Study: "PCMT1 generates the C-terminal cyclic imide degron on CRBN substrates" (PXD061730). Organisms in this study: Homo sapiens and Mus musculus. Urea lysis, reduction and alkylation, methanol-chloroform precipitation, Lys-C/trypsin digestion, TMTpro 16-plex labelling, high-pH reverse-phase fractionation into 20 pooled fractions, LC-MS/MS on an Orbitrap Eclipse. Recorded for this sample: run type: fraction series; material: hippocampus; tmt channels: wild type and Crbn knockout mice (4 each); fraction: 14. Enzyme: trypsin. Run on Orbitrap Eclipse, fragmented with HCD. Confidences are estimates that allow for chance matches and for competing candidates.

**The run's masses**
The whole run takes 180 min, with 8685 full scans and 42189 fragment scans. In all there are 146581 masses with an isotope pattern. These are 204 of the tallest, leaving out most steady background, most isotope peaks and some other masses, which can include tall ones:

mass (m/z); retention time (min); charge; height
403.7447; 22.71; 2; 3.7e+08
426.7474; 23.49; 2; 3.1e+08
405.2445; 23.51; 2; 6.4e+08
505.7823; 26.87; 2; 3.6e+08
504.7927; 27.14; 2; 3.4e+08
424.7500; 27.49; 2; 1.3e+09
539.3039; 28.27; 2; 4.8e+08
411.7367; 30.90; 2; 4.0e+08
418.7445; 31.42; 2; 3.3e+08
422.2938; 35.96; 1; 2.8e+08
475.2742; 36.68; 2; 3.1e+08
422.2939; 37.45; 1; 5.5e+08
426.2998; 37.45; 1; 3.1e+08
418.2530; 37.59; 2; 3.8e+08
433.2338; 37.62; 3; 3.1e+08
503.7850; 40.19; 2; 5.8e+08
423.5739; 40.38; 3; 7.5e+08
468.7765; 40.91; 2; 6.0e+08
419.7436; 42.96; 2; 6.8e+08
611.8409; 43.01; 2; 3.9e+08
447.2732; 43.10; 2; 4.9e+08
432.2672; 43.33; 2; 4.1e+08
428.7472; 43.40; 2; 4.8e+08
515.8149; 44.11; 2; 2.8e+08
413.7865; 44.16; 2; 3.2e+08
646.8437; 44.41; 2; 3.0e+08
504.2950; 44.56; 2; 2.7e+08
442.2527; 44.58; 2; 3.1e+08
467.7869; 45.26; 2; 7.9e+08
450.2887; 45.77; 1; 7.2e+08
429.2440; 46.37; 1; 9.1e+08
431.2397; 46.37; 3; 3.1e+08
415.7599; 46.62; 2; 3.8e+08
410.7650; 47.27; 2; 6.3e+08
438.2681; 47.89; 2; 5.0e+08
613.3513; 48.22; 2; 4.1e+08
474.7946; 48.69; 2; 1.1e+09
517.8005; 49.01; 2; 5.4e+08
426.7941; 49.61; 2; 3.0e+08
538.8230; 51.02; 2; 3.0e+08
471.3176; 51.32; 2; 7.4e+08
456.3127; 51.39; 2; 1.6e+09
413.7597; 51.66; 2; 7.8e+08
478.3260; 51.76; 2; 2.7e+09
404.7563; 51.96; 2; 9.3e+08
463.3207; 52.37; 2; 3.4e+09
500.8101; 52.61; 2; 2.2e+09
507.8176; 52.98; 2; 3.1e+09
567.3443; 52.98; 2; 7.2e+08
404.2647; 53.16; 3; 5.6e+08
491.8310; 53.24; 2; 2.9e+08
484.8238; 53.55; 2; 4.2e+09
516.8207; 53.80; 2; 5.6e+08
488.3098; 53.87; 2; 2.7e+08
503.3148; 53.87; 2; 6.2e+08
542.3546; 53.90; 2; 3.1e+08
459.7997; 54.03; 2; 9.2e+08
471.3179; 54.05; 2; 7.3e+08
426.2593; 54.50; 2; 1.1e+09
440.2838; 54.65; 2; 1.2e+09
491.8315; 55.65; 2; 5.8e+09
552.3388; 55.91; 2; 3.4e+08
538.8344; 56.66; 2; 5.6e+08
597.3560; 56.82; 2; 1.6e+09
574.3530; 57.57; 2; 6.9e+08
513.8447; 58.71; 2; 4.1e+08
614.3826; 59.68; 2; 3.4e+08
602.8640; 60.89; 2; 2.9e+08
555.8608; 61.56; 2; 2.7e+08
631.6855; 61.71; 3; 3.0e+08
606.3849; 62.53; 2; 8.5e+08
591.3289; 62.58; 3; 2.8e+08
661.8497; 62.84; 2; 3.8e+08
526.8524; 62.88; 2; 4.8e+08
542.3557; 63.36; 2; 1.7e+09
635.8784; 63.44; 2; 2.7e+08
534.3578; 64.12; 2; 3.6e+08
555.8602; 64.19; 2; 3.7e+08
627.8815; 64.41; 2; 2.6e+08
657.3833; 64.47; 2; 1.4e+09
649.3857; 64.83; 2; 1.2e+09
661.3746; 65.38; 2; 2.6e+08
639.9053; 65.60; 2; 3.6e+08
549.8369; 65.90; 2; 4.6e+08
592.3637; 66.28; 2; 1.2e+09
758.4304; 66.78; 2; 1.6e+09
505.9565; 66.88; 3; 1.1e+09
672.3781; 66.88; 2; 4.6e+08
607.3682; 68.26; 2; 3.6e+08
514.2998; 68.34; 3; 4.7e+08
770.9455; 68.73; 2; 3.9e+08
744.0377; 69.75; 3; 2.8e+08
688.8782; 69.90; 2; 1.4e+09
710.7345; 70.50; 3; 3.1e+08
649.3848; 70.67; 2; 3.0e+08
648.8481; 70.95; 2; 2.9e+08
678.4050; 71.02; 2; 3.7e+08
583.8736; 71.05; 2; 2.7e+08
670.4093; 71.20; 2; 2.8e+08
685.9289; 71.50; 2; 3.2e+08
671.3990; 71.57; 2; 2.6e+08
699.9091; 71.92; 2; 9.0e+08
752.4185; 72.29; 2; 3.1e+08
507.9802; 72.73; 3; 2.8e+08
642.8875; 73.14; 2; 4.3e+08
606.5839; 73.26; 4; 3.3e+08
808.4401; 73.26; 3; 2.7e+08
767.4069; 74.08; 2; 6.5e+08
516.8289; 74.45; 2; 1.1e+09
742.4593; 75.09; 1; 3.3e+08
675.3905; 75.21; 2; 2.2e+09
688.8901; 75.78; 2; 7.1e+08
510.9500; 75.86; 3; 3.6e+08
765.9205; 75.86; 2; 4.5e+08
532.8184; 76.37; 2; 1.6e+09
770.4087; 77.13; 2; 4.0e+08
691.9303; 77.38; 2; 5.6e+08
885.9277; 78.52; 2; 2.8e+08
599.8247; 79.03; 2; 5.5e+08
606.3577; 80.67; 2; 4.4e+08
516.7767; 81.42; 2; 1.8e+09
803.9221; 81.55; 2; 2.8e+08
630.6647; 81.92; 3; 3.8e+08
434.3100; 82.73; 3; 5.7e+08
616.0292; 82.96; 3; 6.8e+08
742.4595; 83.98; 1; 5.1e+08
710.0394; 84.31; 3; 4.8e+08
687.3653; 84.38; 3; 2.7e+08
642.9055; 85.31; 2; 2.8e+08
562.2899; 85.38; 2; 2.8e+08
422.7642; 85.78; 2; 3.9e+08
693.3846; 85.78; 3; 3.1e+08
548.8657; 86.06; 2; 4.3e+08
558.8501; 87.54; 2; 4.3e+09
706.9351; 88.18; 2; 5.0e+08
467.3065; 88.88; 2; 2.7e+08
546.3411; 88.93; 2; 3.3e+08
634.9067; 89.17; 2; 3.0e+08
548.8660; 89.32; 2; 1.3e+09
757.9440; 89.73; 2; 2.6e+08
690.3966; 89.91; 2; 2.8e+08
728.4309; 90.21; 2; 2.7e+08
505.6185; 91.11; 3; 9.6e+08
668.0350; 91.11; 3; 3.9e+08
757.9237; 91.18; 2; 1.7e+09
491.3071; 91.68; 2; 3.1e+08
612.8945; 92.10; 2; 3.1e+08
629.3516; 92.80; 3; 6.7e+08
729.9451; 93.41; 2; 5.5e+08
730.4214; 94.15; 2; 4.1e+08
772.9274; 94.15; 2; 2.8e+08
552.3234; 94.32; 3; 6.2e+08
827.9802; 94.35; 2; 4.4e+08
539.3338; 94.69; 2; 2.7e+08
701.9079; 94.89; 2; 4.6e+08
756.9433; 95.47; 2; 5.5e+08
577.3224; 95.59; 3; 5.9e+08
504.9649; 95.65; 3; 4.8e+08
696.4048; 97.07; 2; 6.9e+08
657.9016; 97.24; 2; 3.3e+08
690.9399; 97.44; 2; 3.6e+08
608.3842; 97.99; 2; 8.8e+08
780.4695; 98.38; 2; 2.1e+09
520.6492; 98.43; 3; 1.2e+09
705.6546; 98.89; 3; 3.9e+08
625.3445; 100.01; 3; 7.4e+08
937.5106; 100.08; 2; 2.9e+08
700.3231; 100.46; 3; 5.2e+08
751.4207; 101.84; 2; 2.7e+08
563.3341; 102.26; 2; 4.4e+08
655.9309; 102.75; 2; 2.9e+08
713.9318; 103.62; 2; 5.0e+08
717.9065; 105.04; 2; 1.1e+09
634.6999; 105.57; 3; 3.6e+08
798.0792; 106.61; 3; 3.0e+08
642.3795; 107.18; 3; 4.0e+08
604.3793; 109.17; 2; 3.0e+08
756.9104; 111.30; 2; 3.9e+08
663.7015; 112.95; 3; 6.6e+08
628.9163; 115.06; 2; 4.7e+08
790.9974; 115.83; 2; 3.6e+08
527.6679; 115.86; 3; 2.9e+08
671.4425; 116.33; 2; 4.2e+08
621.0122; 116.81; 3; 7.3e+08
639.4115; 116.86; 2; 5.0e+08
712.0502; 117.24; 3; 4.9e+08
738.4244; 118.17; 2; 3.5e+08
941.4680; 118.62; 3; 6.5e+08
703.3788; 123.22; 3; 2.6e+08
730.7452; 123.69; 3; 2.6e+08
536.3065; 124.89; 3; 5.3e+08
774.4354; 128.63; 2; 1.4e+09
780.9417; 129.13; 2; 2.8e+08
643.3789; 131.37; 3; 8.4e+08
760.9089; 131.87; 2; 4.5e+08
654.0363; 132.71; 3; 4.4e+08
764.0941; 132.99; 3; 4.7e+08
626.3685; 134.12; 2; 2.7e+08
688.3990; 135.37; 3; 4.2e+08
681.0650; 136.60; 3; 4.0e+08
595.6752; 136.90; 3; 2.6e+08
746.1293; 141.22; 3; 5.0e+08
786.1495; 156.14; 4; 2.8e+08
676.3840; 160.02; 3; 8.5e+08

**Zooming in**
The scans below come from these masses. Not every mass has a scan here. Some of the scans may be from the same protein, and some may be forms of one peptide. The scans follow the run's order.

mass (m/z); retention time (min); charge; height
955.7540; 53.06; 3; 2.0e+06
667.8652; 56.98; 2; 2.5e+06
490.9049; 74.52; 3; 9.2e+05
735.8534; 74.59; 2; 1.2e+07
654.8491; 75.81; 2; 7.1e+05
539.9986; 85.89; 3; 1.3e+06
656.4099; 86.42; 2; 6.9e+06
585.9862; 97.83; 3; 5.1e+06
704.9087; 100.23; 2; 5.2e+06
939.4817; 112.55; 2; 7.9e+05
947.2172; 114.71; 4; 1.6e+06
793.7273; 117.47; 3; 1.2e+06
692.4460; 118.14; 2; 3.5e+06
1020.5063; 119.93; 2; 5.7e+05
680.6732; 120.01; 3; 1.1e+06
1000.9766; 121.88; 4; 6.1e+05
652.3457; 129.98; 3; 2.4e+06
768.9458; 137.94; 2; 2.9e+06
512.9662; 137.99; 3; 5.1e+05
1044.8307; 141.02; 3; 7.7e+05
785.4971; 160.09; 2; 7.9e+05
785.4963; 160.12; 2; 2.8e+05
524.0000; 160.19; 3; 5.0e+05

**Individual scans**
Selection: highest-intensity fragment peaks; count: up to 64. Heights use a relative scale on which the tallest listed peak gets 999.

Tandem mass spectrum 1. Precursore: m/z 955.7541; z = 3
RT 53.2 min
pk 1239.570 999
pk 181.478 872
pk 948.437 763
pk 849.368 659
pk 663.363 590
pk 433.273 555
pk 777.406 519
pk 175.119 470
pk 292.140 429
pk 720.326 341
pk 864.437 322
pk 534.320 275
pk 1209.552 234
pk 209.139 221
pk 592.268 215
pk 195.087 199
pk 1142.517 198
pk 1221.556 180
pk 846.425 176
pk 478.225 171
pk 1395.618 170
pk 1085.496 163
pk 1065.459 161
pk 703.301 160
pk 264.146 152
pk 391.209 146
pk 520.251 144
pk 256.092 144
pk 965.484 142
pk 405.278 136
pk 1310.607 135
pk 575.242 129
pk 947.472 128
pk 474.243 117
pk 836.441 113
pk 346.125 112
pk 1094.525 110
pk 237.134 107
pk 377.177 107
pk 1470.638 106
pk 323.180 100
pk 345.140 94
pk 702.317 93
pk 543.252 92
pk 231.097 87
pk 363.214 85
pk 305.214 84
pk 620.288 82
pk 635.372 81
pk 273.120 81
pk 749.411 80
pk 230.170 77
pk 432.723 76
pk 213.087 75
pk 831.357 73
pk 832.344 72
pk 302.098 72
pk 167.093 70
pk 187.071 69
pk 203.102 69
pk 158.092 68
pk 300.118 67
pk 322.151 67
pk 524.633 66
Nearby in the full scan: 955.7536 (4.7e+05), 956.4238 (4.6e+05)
Marked peaks: 175.119 [y1]; 377.177 [y3]; 478.225 [y4]; 592.268 [y5]; 720.326 [y6]; 849.368 [y7]; 948.437 [y8]; 1085.496 [y9]; 543.252 [y9^2]; 1142.517 [y10]; 1239.570 [y11]; 620.288 [y11^2]; 1310.607 [y12]; 1470.638 [y13]; 433.273 [b1]; 534.320 [b2]; 663.363 [b3]; 777.406 [b4]; 864.437 [b5]; 965.484 [b6]; 1094.525 [b7]; 1209.552 [b8]; 1395.618 [b10]; 158.092 [y1-NH3]; 273.120 [y2-NH3]; 575.242 [y5-NH3]; 702.317 [y6-H2O]; 703.301 [y6-NH3]; 831.357 [y7-H2O]; 832.344 [y7-NH3]; 1221.556 [y11-H2O]; 846.425 [b5-H2O]; 947.472 [b6-H2O]; 405.278 [a1]; 635.372 [a3]; 749.411 [a4]; 836.441 [a5]; 167.093 [internal-GH-CO]; 187.071 [internal-DA]; 195.087 [internal-GH]; 203.102 [internal-TE-CO]; 209.139 [internal-HV-CO]; 213.087 [internal-TE-H2O]; 231.097 [internal-TE]; 237.134 [internal-HV]; 292.140 [internal-PGH]; 302.098 [internal-DAD]; 345.140 [internal-TEN]; 346.125 [internal-TED]; 391.209 [internal-PGHV]; 520.251 [internal-PGHVE]; 305.214 [whole tag]
First choice: (tmtpro)-QTENSTEDADC(cam)APGHVEQNTSDR
Confidence: very high, 99%
Other contenders: nothing close
Protein: E3 ubiquitin-protein ligase Praja-2 (Pja2, Q80U04)

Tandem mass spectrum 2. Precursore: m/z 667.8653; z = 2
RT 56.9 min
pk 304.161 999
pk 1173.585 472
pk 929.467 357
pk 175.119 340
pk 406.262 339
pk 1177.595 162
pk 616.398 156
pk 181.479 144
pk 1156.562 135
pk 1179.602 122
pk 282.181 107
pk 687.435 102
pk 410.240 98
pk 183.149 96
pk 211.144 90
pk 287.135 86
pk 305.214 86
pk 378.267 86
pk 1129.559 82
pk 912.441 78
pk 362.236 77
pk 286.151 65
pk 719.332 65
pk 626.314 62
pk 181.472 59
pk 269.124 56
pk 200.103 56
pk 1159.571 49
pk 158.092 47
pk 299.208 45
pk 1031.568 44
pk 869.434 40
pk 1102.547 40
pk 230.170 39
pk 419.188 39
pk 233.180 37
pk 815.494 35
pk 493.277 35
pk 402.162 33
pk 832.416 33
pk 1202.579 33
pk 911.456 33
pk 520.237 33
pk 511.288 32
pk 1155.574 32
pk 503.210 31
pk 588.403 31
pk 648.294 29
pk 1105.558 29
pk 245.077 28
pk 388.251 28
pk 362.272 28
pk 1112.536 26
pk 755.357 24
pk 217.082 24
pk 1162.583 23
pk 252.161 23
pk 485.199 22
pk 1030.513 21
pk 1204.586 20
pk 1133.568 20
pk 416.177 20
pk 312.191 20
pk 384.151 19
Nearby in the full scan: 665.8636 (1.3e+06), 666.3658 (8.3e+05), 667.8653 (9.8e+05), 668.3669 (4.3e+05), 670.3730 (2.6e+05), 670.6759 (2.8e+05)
Marked peaks: 175.119 [y1]; 304.161 [y2]; 419.188 [y3]; 520.237 [y4]; 648.294 [y5]; 719.332 [y6]; 832.416 [y7]; 929.467 [y8]; 406.262 [b1]; 616.398 [b3]; 687.435 [b4]; 815.494 [b5]; 1031.568 [b7]; 158.092 [y1-NH3]; 286.151 [y2-H2O]; 287.135 [y2-NH3]; 402.162 [y3-NH3]; 503.210 [y4-NH3]; 911.456 [y8-H2O]; 912.441 [y8-NH3]; 378.267 [a1]; 588.403 [a3]; 183.149 [internal-PL-CO]; 200.103 [internal-AQ]; 211.144 [internal-PL]; 217.082 [internal-TD]; 245.077 [internal-DE]; 282.181 [internal-PLA]; 410.240 [internal-PLAQ]; 416.177 [internal-AQTD]; 511.288 [internal-PLAQT]; 626.314 [internal-PLAQTD]; 305.214 [whole tag]
First choice: (tmtpro)-TPLAQTDER
Confidence: very high, 99%
Other contenders: nothing close
Protein: Cordon-bleu protein-like 1 (Cobll1, Q3UMF0)

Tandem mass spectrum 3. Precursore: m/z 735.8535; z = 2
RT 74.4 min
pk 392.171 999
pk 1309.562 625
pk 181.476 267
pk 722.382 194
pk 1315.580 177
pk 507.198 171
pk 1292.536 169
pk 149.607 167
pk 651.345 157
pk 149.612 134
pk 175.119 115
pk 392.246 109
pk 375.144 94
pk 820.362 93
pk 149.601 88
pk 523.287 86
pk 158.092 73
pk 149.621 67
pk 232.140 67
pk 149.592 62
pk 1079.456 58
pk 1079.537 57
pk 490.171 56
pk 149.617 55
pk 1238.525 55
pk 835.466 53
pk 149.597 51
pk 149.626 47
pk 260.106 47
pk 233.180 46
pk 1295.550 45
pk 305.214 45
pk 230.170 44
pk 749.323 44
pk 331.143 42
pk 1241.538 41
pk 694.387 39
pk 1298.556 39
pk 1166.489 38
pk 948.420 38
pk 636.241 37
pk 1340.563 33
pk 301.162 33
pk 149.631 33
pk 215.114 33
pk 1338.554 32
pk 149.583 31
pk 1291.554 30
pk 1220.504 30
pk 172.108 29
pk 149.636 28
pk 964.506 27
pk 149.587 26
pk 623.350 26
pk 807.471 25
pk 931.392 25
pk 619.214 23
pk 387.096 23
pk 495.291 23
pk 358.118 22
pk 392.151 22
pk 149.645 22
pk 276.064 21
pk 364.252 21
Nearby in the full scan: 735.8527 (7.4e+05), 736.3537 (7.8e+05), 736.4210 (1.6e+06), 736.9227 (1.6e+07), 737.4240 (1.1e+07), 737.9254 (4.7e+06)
Marked peaks: 175.119 [y1]; 232.140 [y2]; 392.171 [y3]; 507.198 [y4]; 636.241 [y5]; 749.323 [y6]; 820.362 [y7]; 948.420 [y8]; 1079.456 [y9]; 392.246 [b1]; 523.287 [b2]; 651.345 [b3]; 722.382 [b4]; 835.466 [b5]; 964.506 [b6]; 1079.537 [b7]; 158.092 [y1-NH3]; 215.114 [y2-NH3]; 375.144 [y3-NH3]; 490.171 [y4-NH3]; 619.214 [y5-NH3]; 931.392 [y8-NH3]; 364.252 [a1]; 495.291 [a2]; 623.350 [a3]; 694.387 [a4]; 807.471 [a5]; 260.106 [internal-MQ]; 276.064 [internal-DC(cam)]; 331.143 [internal-MQA]; 305.214 [whole tag]
First choice: (tmtpro)-SMQAIEDC(cam)GR
Confidence: very high, 99%
Other contenders: nothing close
Protein: Long-chain-fatty-acid--CoA ligase 6 (Acsl6, Q91WC3)

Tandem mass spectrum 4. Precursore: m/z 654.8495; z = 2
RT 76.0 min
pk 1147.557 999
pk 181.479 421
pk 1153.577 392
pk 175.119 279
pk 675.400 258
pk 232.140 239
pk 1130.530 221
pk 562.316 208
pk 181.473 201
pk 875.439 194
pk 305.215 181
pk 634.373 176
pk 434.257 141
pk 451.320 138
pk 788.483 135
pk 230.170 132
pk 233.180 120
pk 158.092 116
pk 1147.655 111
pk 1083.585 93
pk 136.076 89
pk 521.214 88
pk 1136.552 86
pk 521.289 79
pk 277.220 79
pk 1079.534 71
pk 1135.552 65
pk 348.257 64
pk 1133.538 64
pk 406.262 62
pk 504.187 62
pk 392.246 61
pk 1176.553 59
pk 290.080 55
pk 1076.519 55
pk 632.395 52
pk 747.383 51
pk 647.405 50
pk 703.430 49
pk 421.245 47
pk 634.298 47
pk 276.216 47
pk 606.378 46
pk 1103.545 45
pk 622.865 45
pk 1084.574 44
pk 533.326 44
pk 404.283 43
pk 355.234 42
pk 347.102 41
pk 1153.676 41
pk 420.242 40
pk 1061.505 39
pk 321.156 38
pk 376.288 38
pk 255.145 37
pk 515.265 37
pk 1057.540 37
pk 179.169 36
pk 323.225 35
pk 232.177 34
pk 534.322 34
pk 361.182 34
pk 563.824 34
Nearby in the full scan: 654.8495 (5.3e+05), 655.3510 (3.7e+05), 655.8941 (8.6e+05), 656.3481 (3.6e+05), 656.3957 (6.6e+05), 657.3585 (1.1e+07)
Marked peaks: 175.119 [y1]; 232.140 [y2]; 361.182 [y3]; 521.214 [y4]; 634.298 [y5]; 747.383 [y6]; 875.439 [y7]; 434.257 [b1]; 562.316 [b2]; 675.400 [b3]; 788.483 [b4]; 158.092 [y1-NH3]; 504.187 [y4-NH3]; 406.262 [a1]; 534.322 [a2]; 647.405 [a3]; 347.102 [internal-C(cam)EG]; 355.234 [internal-QLL]; 515.265 [internal-QLLC(cam)]; 305.215 [whole tag]
First choice: (tmtpro)-EQLLC(cam)EGR
Confidence: very high, 99%
Other contenders: nothing close
Protein: Paired amphipathic helix protein Sin3b (Sin3b, Q62141)

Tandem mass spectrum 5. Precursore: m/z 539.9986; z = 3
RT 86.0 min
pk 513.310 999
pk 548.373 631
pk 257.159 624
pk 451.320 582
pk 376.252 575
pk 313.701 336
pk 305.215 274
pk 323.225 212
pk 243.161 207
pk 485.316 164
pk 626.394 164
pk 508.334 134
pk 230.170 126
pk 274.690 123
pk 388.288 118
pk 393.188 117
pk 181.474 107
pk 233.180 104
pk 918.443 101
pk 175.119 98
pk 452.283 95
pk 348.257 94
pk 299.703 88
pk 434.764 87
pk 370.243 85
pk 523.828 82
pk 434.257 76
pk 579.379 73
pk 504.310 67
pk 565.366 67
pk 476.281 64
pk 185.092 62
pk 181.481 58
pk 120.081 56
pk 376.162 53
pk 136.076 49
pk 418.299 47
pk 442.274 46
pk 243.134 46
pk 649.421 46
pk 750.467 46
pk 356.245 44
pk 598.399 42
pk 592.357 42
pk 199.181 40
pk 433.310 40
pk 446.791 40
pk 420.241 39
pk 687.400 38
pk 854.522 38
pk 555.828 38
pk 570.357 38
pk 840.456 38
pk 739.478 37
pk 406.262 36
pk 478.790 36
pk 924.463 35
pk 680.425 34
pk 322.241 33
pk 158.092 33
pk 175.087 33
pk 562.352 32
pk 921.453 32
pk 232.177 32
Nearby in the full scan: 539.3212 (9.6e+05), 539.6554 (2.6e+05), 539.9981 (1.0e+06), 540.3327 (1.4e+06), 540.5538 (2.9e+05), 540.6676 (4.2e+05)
Marked peaks: 451.320 [y1]; 548.373 [y2]; 274.690 [y2^2]; 649.421 [y3]; 750.467 [y4]; 376.252 [b1]; 513.310 [b2]; 257.159 [b2^2]; 626.394 [b3]; 313.701 [b3^2]; 739.478 [b4]; 370.243 [b4^2]; 434.764 [b5^2]; 433.310 [y1-H2O]; 476.281 [b6-H2O^2]; 348.257 [a1]; 485.316 [a2]; 598.399 [a3]; 243.134 [internal-LE]; 305.215 [whole tag]
First choice: (tmtpro)-AHLLETTPK(tmtpro)
Confidence: very high, 99%
Other contenders: nothing close
Protein: Isoform 2 of Serine/threonine-protein kinase TAO2 (Taok2, Q6ZQ29-2) (or a close relative)

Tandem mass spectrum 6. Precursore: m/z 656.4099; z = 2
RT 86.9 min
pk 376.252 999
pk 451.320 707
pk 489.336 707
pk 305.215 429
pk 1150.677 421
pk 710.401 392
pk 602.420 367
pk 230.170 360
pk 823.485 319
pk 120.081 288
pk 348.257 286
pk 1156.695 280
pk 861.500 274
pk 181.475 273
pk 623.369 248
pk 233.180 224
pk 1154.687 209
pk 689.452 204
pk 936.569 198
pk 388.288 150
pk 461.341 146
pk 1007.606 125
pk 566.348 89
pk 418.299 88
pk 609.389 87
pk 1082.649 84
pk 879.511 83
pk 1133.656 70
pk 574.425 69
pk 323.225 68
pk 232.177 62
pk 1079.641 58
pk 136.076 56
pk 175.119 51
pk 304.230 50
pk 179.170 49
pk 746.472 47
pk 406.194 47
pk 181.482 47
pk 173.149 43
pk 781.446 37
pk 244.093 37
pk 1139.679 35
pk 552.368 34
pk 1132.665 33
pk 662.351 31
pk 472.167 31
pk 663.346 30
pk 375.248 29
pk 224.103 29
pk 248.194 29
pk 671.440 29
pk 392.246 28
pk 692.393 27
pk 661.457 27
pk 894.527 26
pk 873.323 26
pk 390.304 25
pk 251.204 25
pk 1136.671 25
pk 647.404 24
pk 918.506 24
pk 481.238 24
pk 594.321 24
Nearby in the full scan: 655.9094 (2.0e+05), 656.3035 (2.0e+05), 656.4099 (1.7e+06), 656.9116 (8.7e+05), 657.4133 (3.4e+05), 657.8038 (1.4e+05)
Marked peaks: 451.320 [y1]; 566.348 [y2]; 623.369 [y3]; 710.401 [y4]; 823.485 [y5]; 894.527 [y6]; 418.299 [b1]; 489.336 [b2]; 602.420 [b3]; 689.452 [b4]; 746.472 [b5]; 861.500 [b6]; 692.393 [y4-H2O]; 671.440 [b4-H2O]; 390.304 [a1]; 461.341 [a2]; 574.425 [a3]; 661.457 [a4]; 647.404 [precursor-H2O^2]; 305.215 [whole tag]
First choice: (tmtpro)-IALSGDK(tmtpro)
Confidence: low, 45%
Other contenders: (tmtpro)-ILASGDK(tmtpro) (very low, 25%)
The peaks leave doubt about the order of one residue pair.

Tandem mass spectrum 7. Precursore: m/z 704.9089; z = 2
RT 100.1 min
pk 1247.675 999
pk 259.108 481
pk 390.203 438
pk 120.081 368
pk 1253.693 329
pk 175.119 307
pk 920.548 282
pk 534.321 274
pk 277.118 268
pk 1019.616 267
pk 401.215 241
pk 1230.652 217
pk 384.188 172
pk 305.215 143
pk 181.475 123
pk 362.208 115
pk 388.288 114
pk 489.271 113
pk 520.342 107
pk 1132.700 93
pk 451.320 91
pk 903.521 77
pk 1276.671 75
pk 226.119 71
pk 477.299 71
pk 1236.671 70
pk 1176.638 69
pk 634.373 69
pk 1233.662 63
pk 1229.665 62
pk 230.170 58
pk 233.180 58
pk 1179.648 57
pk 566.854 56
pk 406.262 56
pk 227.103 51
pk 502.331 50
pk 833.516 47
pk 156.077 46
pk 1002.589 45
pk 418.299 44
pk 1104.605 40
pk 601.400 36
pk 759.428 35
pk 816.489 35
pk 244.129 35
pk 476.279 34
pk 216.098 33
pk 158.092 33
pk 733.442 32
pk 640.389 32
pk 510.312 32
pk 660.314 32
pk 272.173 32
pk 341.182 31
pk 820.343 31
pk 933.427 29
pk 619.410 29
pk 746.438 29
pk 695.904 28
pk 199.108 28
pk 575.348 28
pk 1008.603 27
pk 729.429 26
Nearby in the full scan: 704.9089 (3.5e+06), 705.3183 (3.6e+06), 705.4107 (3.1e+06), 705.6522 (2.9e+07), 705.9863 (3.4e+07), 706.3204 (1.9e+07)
Marked peaks: 175.119 [y1]; 401.215 [y3]; 833.516 [y4]; 920.548 [y5]; 1019.616 [y6]; 510.312 [y6^2]; 1132.700 [y7]; 566.854 [y7^2]; 640.389 [y8^2]; 277.118 [b2]; 390.203 [b3]; 489.271 [b4]; 1008.603 [b6]; 158.092 [y1-NH3]; 384.188 [y3-NH3]; 816.489 [y4-NH3]; 903.521 [y5-NH3]; 1002.589 [y6-NH3]; 259.108 [b2-H2O]; 362.208 [a3]; 695.904 [precursor-H2O^2]; 199.108 [internal-PE-CO]; 227.103 [internal-PE]; 502.331 [internal-SK(tmtpro)-H2O]; 520.342 [internal-SK(tmtpro)]; 601.400 [internal-VSK(tmtpro)-H2O]; 619.410 [internal-VSK(tmtpro)]; 746.438 [internal-SK(tmtpro)PE]; 120.081 [F immonium]; 305.215 [whole tag]
First choice: (ac)-SFLVSK(tmtpro)PER
Confidence: very high, 99%
Other contenders: nothing close
Protein: STE20-related kinase adapter protein alpha (Strada, Q3UUJ4)

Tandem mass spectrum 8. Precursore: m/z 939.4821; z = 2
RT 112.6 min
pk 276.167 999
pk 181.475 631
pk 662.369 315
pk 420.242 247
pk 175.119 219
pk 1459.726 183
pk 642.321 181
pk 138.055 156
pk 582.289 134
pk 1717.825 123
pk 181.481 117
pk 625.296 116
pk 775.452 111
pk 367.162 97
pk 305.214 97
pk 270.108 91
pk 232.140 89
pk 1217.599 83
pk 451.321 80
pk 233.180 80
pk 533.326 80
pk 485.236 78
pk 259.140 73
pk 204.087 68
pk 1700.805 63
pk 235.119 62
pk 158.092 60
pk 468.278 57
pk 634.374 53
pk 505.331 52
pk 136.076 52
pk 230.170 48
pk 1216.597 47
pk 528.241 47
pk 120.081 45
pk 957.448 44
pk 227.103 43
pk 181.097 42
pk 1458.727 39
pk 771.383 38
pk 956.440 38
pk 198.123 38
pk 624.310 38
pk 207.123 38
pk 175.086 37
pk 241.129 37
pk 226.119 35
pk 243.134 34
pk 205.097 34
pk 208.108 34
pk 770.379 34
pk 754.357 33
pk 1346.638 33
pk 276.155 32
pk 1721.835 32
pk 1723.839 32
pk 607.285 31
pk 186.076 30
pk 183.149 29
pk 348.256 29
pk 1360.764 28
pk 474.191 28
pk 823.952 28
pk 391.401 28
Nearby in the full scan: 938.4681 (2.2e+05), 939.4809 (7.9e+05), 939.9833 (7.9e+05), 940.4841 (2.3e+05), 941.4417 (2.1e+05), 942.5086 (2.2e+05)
Marked peaks: 175.119 [y1]; 276.167 [y2]; 642.321 [y6]; 770.379 [y7]; 956.440 [y9]; 1216.597 [y11]; 1458.727 [y13]; 420.242 [b1]; 533.326 [b2]; 662.369 [b3]; 775.452 [b4]; 158.092 [y1-NH3]; 259.140 [y2-NH3]; 528.241 [y5-NH3]; 624.310 [y6-H2O]; 625.296 [y6-NH3]; 505.331 [a2]; 634.374 [a3]; 198.123 [internal-QP-CO]; 205.097 [internal-FG]; 226.119 [internal-QP]; 243.134 [internal-LE]; 270.108 [internal-PGD]; 367.162 [internal-PPGD]; 120.081 [F immonium]; 305.214 [whole tag]; 957.448 [y9 M+1]
First choice: (tmtpro)-DLELFGEQPPGDTR
Confidence: very high, 99%
Other contenders: nothing close
Protein: STE20-related kinase adapter protein alpha (Strada, Q3UUJ4)

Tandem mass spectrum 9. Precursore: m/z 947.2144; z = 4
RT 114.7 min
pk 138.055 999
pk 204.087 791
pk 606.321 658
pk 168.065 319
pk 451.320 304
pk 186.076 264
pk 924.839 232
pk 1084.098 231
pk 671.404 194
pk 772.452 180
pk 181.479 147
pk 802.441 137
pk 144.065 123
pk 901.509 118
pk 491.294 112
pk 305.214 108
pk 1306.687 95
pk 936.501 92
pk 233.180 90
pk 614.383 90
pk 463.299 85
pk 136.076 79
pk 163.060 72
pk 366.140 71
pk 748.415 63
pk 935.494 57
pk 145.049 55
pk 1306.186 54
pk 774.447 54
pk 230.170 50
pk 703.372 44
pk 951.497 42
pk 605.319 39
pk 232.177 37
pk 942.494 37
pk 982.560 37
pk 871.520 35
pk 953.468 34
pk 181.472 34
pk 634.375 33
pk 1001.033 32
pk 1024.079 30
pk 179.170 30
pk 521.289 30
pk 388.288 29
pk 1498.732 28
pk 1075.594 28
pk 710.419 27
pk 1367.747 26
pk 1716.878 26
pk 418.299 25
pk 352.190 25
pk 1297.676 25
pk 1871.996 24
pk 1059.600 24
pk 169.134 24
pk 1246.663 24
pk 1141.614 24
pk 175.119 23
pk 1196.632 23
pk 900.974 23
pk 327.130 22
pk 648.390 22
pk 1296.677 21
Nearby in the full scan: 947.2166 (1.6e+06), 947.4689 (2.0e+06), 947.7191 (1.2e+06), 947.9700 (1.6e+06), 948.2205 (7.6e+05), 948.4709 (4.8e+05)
Marked peaks: no assignments
First choice: unidentified

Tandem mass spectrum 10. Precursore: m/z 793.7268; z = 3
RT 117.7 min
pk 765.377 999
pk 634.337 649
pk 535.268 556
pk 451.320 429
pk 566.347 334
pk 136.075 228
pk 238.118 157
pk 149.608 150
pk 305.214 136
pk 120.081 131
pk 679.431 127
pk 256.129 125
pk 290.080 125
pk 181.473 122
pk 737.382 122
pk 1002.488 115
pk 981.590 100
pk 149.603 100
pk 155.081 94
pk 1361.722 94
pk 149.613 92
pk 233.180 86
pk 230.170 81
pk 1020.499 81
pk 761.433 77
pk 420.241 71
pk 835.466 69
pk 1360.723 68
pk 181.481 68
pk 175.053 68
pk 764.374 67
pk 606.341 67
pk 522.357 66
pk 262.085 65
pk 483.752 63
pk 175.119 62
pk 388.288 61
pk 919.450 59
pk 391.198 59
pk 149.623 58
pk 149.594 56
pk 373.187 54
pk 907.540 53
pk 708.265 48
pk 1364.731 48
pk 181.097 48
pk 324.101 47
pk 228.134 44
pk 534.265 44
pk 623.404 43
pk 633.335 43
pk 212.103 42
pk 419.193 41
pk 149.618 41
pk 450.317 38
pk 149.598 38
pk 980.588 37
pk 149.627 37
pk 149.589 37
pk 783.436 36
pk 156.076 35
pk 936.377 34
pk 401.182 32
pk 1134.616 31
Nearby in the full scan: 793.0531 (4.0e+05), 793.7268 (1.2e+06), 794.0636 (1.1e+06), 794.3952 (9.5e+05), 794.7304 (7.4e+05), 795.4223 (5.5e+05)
Marked peaks: 451.320 [y1]; 566.347 [y2]; 679.431 [y3]; 907.540 [y5]; 420.241 [b1]; 535.268 [b2]; 634.337 [b3]; 765.377 [b4]; 919.450 [b6]; 1020.499 [b7]; 1002.488 [b7-H2O]; 606.341 [a3]; 737.382 [a4]; 155.081 [internal-PG]; 238.118 [internal-PGT-H2O]; 256.129 [internal-PGT]; 262.085 [internal-C(cam)E-CO]; 290.080 [internal-C(cam)E]; 324.101 [internal-YC(cam)]; 419.193 [internal-PGTY]; 708.265 [internal-PGTYC(cam)E]; 136.075 [Y immonium]; 305.214 [whole tag]
First choice: (tmtpro)-DDVMPGTYC(cam)EIDLDK(tmtpro)
Confidence: very high, 99%
Other contenders: nothing close
Protein: Transmembrane 9 superfamily member 3 (Tm9sf3, Q9ET30)

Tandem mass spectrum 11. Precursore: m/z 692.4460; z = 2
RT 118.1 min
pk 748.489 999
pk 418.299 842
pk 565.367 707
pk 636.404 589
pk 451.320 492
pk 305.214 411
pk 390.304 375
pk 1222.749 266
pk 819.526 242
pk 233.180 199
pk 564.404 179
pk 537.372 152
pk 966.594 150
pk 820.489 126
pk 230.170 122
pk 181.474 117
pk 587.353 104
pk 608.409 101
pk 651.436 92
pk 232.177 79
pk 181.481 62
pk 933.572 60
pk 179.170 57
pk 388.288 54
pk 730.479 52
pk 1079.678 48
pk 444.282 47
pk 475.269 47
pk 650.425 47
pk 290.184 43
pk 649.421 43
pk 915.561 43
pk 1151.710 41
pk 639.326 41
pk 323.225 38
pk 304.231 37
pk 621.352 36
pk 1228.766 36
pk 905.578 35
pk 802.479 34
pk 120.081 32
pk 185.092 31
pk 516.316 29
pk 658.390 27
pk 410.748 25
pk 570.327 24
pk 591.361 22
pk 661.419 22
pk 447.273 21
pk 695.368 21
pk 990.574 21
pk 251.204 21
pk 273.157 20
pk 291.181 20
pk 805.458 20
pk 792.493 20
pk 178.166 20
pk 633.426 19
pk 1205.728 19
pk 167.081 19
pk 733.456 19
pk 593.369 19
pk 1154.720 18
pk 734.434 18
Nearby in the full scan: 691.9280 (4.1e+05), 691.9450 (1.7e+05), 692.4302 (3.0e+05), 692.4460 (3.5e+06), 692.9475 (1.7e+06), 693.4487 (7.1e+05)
Marked peaks: 451.320 [y1]; 564.404 [y2]; 651.436 [y3]; 748.489 [y4]; 819.526 [y5]; 966.594 [y6]; 418.299 [b1]; 565.367 [b2]; 636.404 [b3]; 733.456 [b4]; 820.489 [b5]; 933.572 [b6]; 633.426 [y3-H2O]; 730.479 [y4-H2O]; 802.479 [b5-H2O]; 915.561 [b6-H2O]; 390.304 [a1]; 537.372 [a2]; 608.409 [a3]; 792.493 [a5]; 905.578 [a6]; 167.081 [internal-PS-H2O]; 185.092 [internal-PS]; 120.081 [F immonium]; 305.214 [whole tag]
First choice: (tmtpro)-LFAPSIK(tmtpro)
Confidence: very high, 99%
Other contenders: nothing close
Protein: Contactin-2 (Cntn2, Q61330)

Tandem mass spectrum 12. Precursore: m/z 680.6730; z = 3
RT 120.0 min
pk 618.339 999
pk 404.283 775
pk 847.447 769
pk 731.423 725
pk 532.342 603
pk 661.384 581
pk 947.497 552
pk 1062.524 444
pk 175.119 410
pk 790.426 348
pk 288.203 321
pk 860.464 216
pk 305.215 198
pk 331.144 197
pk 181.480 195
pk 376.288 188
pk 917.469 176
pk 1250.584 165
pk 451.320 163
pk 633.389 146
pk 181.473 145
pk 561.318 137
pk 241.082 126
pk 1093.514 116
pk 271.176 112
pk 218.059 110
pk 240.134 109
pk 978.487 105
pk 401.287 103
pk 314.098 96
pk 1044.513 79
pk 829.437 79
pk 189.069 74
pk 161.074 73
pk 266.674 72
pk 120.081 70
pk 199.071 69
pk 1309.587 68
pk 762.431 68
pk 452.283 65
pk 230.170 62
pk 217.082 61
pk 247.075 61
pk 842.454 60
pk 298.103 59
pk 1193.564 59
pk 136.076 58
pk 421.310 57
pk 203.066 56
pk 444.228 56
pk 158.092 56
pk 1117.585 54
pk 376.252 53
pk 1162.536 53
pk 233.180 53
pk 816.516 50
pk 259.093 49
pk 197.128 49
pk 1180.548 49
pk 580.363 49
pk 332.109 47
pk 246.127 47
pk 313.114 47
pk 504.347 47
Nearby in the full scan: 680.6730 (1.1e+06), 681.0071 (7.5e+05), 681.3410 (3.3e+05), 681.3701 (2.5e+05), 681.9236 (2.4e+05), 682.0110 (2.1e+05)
Marked peaks: 175.119 [y1]; 288.203 [y2]; 401.287 [y3]; 561.318 [y4]; 618.339 [y5]; 731.423 [y6]; 860.464 [y7]; 947.497 [y8]; 1062.524 [y9]; 1193.564 [y10]; 1250.584 [y11]; 404.283 [b1]; 532.342 [b2]; 661.384 [b3]; 790.426 [b4]; 847.447 [b5]; 978.487 [b6]; 1093.514 [b7]; 1180.548 [b8]; 1309.587 [b9]; 158.092 [y1-NH3]; 271.176 [y2-NH3]; 842.454 [y7-H2O]; 1044.513 [y9-H2O]; 829.437 [b5-H2O]; 1162.536 [b8-H2O]; 376.288 [a1]; 504.347 [a2]; 633.389 [a3]; 762.431 [a4]; 161.074 [internal-GM-CO]; 189.069 [internal-GM]; 199.071 [internal-SE-H2O]; 203.066 [internal-DS]; 217.082 [internal-SE]; 218.059 [internal-GC(cam)]; 241.082 [internal-EE-H2O]; 247.075 [internal-MD]; 259.093 [internal-EE]; 314.098 [internal-DSE-H2O]; 331.144 [internal-IGC(cam)]; 332.109 [internal-DSE]; 444.228 [internal-IGC(cam)L]; 305.215 [whole tag]
First choice: (tmtpro)-VQEEGMDSEIGC(cam)LIR
Confidence: very high, 99%
Other contenders: nothing close
Protein: PH domain leucine-rich repeat-containing protein phosphatase 1 (Phlpp1, Q8CHE4)

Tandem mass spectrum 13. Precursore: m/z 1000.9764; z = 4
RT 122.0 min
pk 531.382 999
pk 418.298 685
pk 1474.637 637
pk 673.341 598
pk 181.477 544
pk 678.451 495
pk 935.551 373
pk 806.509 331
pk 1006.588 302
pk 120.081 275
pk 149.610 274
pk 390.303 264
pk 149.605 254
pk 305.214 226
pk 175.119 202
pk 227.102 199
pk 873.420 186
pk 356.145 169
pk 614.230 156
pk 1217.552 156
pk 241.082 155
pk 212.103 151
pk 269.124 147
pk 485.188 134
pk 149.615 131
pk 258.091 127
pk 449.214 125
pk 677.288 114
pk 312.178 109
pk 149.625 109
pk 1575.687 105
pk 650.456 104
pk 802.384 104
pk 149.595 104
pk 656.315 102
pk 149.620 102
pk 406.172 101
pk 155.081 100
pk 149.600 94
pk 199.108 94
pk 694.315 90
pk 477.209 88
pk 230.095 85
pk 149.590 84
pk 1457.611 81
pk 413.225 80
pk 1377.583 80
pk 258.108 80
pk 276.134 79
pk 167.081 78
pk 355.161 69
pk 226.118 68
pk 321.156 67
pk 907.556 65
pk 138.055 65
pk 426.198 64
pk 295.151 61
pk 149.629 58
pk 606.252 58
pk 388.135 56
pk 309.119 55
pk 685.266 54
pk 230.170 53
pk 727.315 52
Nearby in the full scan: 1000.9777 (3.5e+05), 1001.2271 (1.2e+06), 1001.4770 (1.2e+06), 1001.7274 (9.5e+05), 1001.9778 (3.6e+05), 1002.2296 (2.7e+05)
Marked peaks: 175.119 [y1]; 312.178 [y2]; 413.225 [y3]; 673.341 [y5]; 802.384 [y6]; 873.420 [y7]; 1217.552 [y10]; 1377.583 [y11]; 1474.637 [y12]; 1575.687 [y13]; 418.298 [b1]; 531.382 [b2]; 678.451 [b3]; 806.509 [b4]; 935.551 [b5]; 1006.588 [b6]; 295.151 [y2-NH3]; 656.315 [y5-NH3]; 1457.611 [y12-NH3]; 390.303 [a1]; 650.456 [a3]; 907.556 [a5]; 155.081 [internal-GP]; 199.108 [internal-TP]; 212.103 [internal-PN]; 226.118 [internal-PGA]; 227.102 [internal-PE]; 230.095 [internal-PC(cam)-CO]; 258.091 [internal-PC(cam)]; 258.108 [internal-QE]; 269.124 [internal-PNG]; 276.134 [internal-FQ]; 355.161 [internal-PGAE]; 356.145 [internal-PEE]; 388.135 [internal-EEE]; 426.198 [internal-QEAP]; 485.188 [internal-PEEE]; 614.230 [internal-PEEEE]; 727.315 [internal-PEEEEL]; 120.081 [F immonium]; 305.214 [whole tag]
First choice: (tmtpro)-ILFQEAPNGPGAEAPEEEELTPC(cam)SQEAEPYTHR
Confidence: very high, 99%
Other contenders: nothing close
Protein: Isoform 2 of Serine/threonine-protein kinase TAO2 (Taok2, Q6ZQ29-2) (or a close relative)

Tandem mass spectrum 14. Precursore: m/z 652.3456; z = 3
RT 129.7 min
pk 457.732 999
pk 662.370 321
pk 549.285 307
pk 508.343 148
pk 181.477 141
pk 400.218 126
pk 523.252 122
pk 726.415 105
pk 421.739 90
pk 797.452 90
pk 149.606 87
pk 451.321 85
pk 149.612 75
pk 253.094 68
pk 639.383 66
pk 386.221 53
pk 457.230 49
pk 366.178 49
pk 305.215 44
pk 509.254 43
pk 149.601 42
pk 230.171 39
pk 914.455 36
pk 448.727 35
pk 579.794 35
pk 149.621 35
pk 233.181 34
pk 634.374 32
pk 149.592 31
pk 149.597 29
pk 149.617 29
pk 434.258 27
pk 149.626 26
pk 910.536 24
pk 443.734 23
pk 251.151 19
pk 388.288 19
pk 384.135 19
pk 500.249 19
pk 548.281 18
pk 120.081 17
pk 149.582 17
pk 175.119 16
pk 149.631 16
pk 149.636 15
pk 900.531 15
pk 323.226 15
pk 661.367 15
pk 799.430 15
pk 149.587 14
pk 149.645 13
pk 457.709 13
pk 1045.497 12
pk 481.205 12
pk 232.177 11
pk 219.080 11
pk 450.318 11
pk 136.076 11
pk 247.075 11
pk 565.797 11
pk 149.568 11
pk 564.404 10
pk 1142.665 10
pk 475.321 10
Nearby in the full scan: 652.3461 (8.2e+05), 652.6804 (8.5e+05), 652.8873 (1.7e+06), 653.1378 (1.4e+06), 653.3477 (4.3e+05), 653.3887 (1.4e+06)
Marked peaks: 451.321 [y1]; 508.343 [y2]; 639.383 [y3]; 726.415 [y4]; 797.452 [y5]; 910.536 [y6]; 434.258 [b1]; 549.285 [b2]; 662.370 [b3]; 799.430 [b4]; 400.218 [b4^2]; 914.455 [b5]; 457.732 [b5^2]; 1045.497 [b6]; 523.252 [b6^2]; 579.794 [b7^2]; 448.727 [b5-H2O^2]; 634.374 [a3]; 219.080 [internal-SM]; 247.075 [internal-DM]; 251.151 [internal-LH]; 253.094 [internal-HD]; 366.178 [internal-DLH]; 384.135 [internal-HDM]; 481.205 [internal-DLHD]; 305.215 [whole tag]
First choice: (tmtpro)-EDLHDMLASMGK(tmtpro)
Confidence: very high, 99%
Other contenders: nothing close
Protein: Myosin, light chain 12A, regulatory, non-sarcomeric (Myl12a, Q6ZWQ9)

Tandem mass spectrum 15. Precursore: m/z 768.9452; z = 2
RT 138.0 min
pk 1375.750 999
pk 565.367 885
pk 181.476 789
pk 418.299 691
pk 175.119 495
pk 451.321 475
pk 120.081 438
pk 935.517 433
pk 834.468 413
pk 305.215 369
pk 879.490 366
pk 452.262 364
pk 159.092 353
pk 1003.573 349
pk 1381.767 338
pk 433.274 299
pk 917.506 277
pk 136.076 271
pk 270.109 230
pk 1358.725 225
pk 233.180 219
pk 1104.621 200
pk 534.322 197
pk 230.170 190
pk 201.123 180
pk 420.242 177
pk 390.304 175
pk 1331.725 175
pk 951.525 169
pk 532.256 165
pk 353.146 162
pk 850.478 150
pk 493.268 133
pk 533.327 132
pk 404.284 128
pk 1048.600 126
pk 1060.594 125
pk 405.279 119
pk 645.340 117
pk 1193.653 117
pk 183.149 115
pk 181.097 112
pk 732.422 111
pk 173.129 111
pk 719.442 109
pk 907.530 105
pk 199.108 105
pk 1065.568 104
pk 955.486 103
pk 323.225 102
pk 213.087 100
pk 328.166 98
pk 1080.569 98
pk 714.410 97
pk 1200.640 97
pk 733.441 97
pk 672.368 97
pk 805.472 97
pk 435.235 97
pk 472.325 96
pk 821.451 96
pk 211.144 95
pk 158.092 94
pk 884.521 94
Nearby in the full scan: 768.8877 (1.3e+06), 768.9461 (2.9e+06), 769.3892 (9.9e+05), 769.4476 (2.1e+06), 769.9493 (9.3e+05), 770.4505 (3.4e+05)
Marked peaks: 175.119 [y1]; 472.325 [y4]; 805.472 [y6]; 1003.573 [y8]; 1104.621 [y9]; 433.274 [b1]; 534.322 [b2]; 732.422 [b4]; 879.490 [b5]; 1065.568 [b6]; 158.092 [y1-NH3]; 714.410 [b4-H2O]; 405.279 [a1]; 532.256 [internal-PTFW]; 645.340 [internal-PTFWI]; 120.081 [F immonium]; 159.092 [W immonium]; 305.215 [whole tag]
First choice: (tmtpro)-QTPTFWILAR
Confidence: very high, 99%
Other contenders: nothing close
Protein: NEDD8-activating enzyme E1 regulatory subunit (Nae1, Q8VBW6)

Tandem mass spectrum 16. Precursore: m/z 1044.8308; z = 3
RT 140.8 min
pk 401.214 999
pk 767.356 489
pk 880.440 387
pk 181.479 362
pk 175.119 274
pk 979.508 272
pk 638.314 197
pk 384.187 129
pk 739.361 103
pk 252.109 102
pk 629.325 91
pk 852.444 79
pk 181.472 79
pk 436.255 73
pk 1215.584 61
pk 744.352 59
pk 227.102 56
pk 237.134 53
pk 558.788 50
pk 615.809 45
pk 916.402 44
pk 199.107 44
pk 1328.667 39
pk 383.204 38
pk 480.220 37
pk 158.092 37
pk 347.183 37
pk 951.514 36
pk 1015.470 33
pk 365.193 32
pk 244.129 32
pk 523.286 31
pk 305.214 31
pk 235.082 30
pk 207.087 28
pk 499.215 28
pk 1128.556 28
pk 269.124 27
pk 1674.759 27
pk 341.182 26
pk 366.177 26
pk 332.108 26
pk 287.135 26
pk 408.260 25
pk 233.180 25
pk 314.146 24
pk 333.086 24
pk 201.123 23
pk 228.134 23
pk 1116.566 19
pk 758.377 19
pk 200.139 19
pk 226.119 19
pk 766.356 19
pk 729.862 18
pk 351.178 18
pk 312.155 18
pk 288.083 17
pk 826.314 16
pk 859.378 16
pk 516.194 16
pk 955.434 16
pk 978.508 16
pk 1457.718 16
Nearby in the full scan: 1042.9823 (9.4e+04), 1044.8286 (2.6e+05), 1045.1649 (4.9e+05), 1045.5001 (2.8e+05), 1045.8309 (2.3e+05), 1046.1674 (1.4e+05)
Marked peaks: 175.119 [y1]; 401.214 [y3]; 629.325 [y5]; 744.352 [y6]; 859.378 [y7]; 916.402 [y8]; 1015.470 [y9]; 1128.556 [y10]; 1215.584 [y11]; 1328.667 [y12]; 1457.718 [y13]; 1674.759 [y15]; 436.255 [b1]; 523.286 [b2]; 638.314 [b3]; 767.356 [b4]; 880.440 [b5]; 979.508 [b6]; 1116.566 [b7]; 558.788 [b7^2]; 615.809 [b8^2]; 729.862 [b10^2]; 758.377 [b11^2]; 158.092 [y1-NH3]; 287.135 [y2-NH3]; 383.204 [y3-H2O]; 384.187 [y3-NH3]; 499.215 [y4-NH3]; 408.260 [a1]; 739.361 [a4]; 852.444 [a5]; 951.514 [a6]; 199.107 [internal-PE-CO]; 200.139 [internal-NL-CO]; 201.123 [internal-IS]; 227.102 [internal-PE]; 228.134 [internal-NL]; 237.134 [internal-VH]; 252.109 [internal-HN]; 288.083 [internal-GDD]; 332.108 [internal-SDE]; 333.086 [internal-DGC(cam)]; 351.178 [internal-VHN]; 365.193 [internal-HNL]; 480.220 [internal-HNLD]; 305.214 [whole tag]
First choice: (tmtpro)-MSDEIVHNLDGC(cam)EISLVGDDLDPER
Confidence: very high, 99%
Other contenders: nothing close
Protein: Calsyntenin-3 (Clstn3, Q99JH7)

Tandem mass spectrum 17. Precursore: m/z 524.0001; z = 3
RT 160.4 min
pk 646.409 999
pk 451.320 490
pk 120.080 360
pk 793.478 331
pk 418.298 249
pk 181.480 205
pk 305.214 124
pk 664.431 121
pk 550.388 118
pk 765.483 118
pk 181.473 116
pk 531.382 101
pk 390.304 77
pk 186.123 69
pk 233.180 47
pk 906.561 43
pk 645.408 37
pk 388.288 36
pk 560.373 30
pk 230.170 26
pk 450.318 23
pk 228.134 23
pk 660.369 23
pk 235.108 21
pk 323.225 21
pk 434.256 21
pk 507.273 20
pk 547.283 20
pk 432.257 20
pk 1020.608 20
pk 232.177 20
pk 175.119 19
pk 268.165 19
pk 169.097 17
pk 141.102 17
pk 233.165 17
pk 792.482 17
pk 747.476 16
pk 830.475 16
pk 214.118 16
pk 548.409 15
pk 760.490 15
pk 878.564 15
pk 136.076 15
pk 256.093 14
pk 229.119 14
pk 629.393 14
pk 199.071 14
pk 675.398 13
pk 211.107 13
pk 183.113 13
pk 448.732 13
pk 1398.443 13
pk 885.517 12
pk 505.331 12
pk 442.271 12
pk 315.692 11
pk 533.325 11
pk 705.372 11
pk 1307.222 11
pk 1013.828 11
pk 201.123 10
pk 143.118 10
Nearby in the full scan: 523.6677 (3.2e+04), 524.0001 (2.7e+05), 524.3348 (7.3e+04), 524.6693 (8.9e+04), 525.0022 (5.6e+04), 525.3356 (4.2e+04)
Marked peaks: 451.320 [y1]; 550.388 [y2]; 664.431 [y3]; 418.298 [b1]; 531.382 [b2]; 646.409 [b3]; 793.478 [b4]; 906.561 [b5]; 1020.608 [b6]; 760.490 [y4-NH3]; 390.304 [a1]; 765.483 [a4]; 878.564 [a5]; 186.123 [internal-NV-CO]; 201.123 [internal-LD-CO]; 214.118 [internal-NV]; 228.134 [internal-LN]; 229.119 [internal-LD]; 120.080 [F immonium]; 305.214 [whole tag]
First choice: (tmtpro)-LLDFLNVK(tmtpro)
Confidence: very high, 99%
Other contenders: nothing close
Protein: Divergent protein kinase domain 2A (Dipk2a, Q3USZ8)

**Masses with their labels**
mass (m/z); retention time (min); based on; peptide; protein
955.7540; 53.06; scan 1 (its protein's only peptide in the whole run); (tmtpro)-QTENSTEDADC(cam)APGHVEQNTSDR; Pja2 (rests on one peptide)
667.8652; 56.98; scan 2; (tmtpro)-TPLAQTDER; Cobll1
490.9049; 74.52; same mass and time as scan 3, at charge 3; (tmtpro)-SMQAIEDC(cam)GR; Acsl6
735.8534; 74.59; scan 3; (tmtpro)-SMQAIEDC(cam)GR; Acsl6
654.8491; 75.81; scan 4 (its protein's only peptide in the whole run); (tmtpro)-EQLLC(cam)EGR; Sin3b (rests on one peptide)
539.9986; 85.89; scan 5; (tmtpro)-AHLLETTPK(tmtpro); Taok2 (or a close relative)
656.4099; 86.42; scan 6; (tmtpro)-IALSGDK(tmtpro) (only a guess); -
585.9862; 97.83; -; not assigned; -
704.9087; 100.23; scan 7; (ac)-SFLVSK(tmtpro)PER; Strada
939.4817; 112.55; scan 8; (tmtpro)-DLELFGEQPPGDTR; Strada
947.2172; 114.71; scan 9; not assigned; -
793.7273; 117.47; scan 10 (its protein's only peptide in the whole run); (tmtpro)-DDVMPGTYC(cam)EIDLDK(tmtpro); Tm9sf3 (rests on one peptide)
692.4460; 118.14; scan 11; (tmtpro)-LFAPSIK(tmtpro); Cntn2
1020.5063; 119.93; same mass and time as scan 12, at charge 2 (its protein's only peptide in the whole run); (tmtpro)-VQEEGMDSEIGC(cam)LIR; Phlpp1 (rests on one peptide)
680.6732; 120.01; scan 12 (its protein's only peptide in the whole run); (tmtpro)-VQEEGMDSEIGC(cam)LIR; Phlpp1 (rests on one peptide)
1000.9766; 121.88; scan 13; (tmtpro)-ILFQEAPNGPGAEAPEEEELTPC(cam)SQEAEPYTHR; Taok2 (or a close relative)
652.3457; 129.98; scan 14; (tmtpro)-EDLHDMLASMGK(tmtpro); Myl12a
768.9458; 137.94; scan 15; (tmtpro)-QTPTFWILAR; Nae1
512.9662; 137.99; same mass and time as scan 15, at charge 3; (tmtpro)-QTPTFWILAR; Nae1
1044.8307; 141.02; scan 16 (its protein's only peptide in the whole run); (tmtpro)-MSDEIVHNLDGC(cam)EISLVGDDLDPER; Clstn3 (rests on one peptide)
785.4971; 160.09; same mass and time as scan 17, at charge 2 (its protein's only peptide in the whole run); (tmtpro)-LLDFLNVK(tmtpro); Dipk2a (rests on one peptide)
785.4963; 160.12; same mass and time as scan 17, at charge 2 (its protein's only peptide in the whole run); (tmtpro)-LLDFLNVK(tmtpro); Dipk2a (rests on one peptide)
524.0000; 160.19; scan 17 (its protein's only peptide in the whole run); (tmtpro)-LLDFLNVK(tmtpro); Dipk2a (rests on one peptide)

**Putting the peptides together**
- Scans 5 and 13: 2 peptides of Isoform 2 of Serine/threonine-protein kinase TAO2 (Taok2, Q6ZQ29-2). These scans cover residues 315-347 and 777-785 of its 1055 residues. Each could also come from a close relative.
- Scans 7 and 8: 2 peptides of STE20-related kinase adapter protein alpha (Strada, Q3UUJ4). These scans cover residues 2-10 and 26-39 of its 431 residues.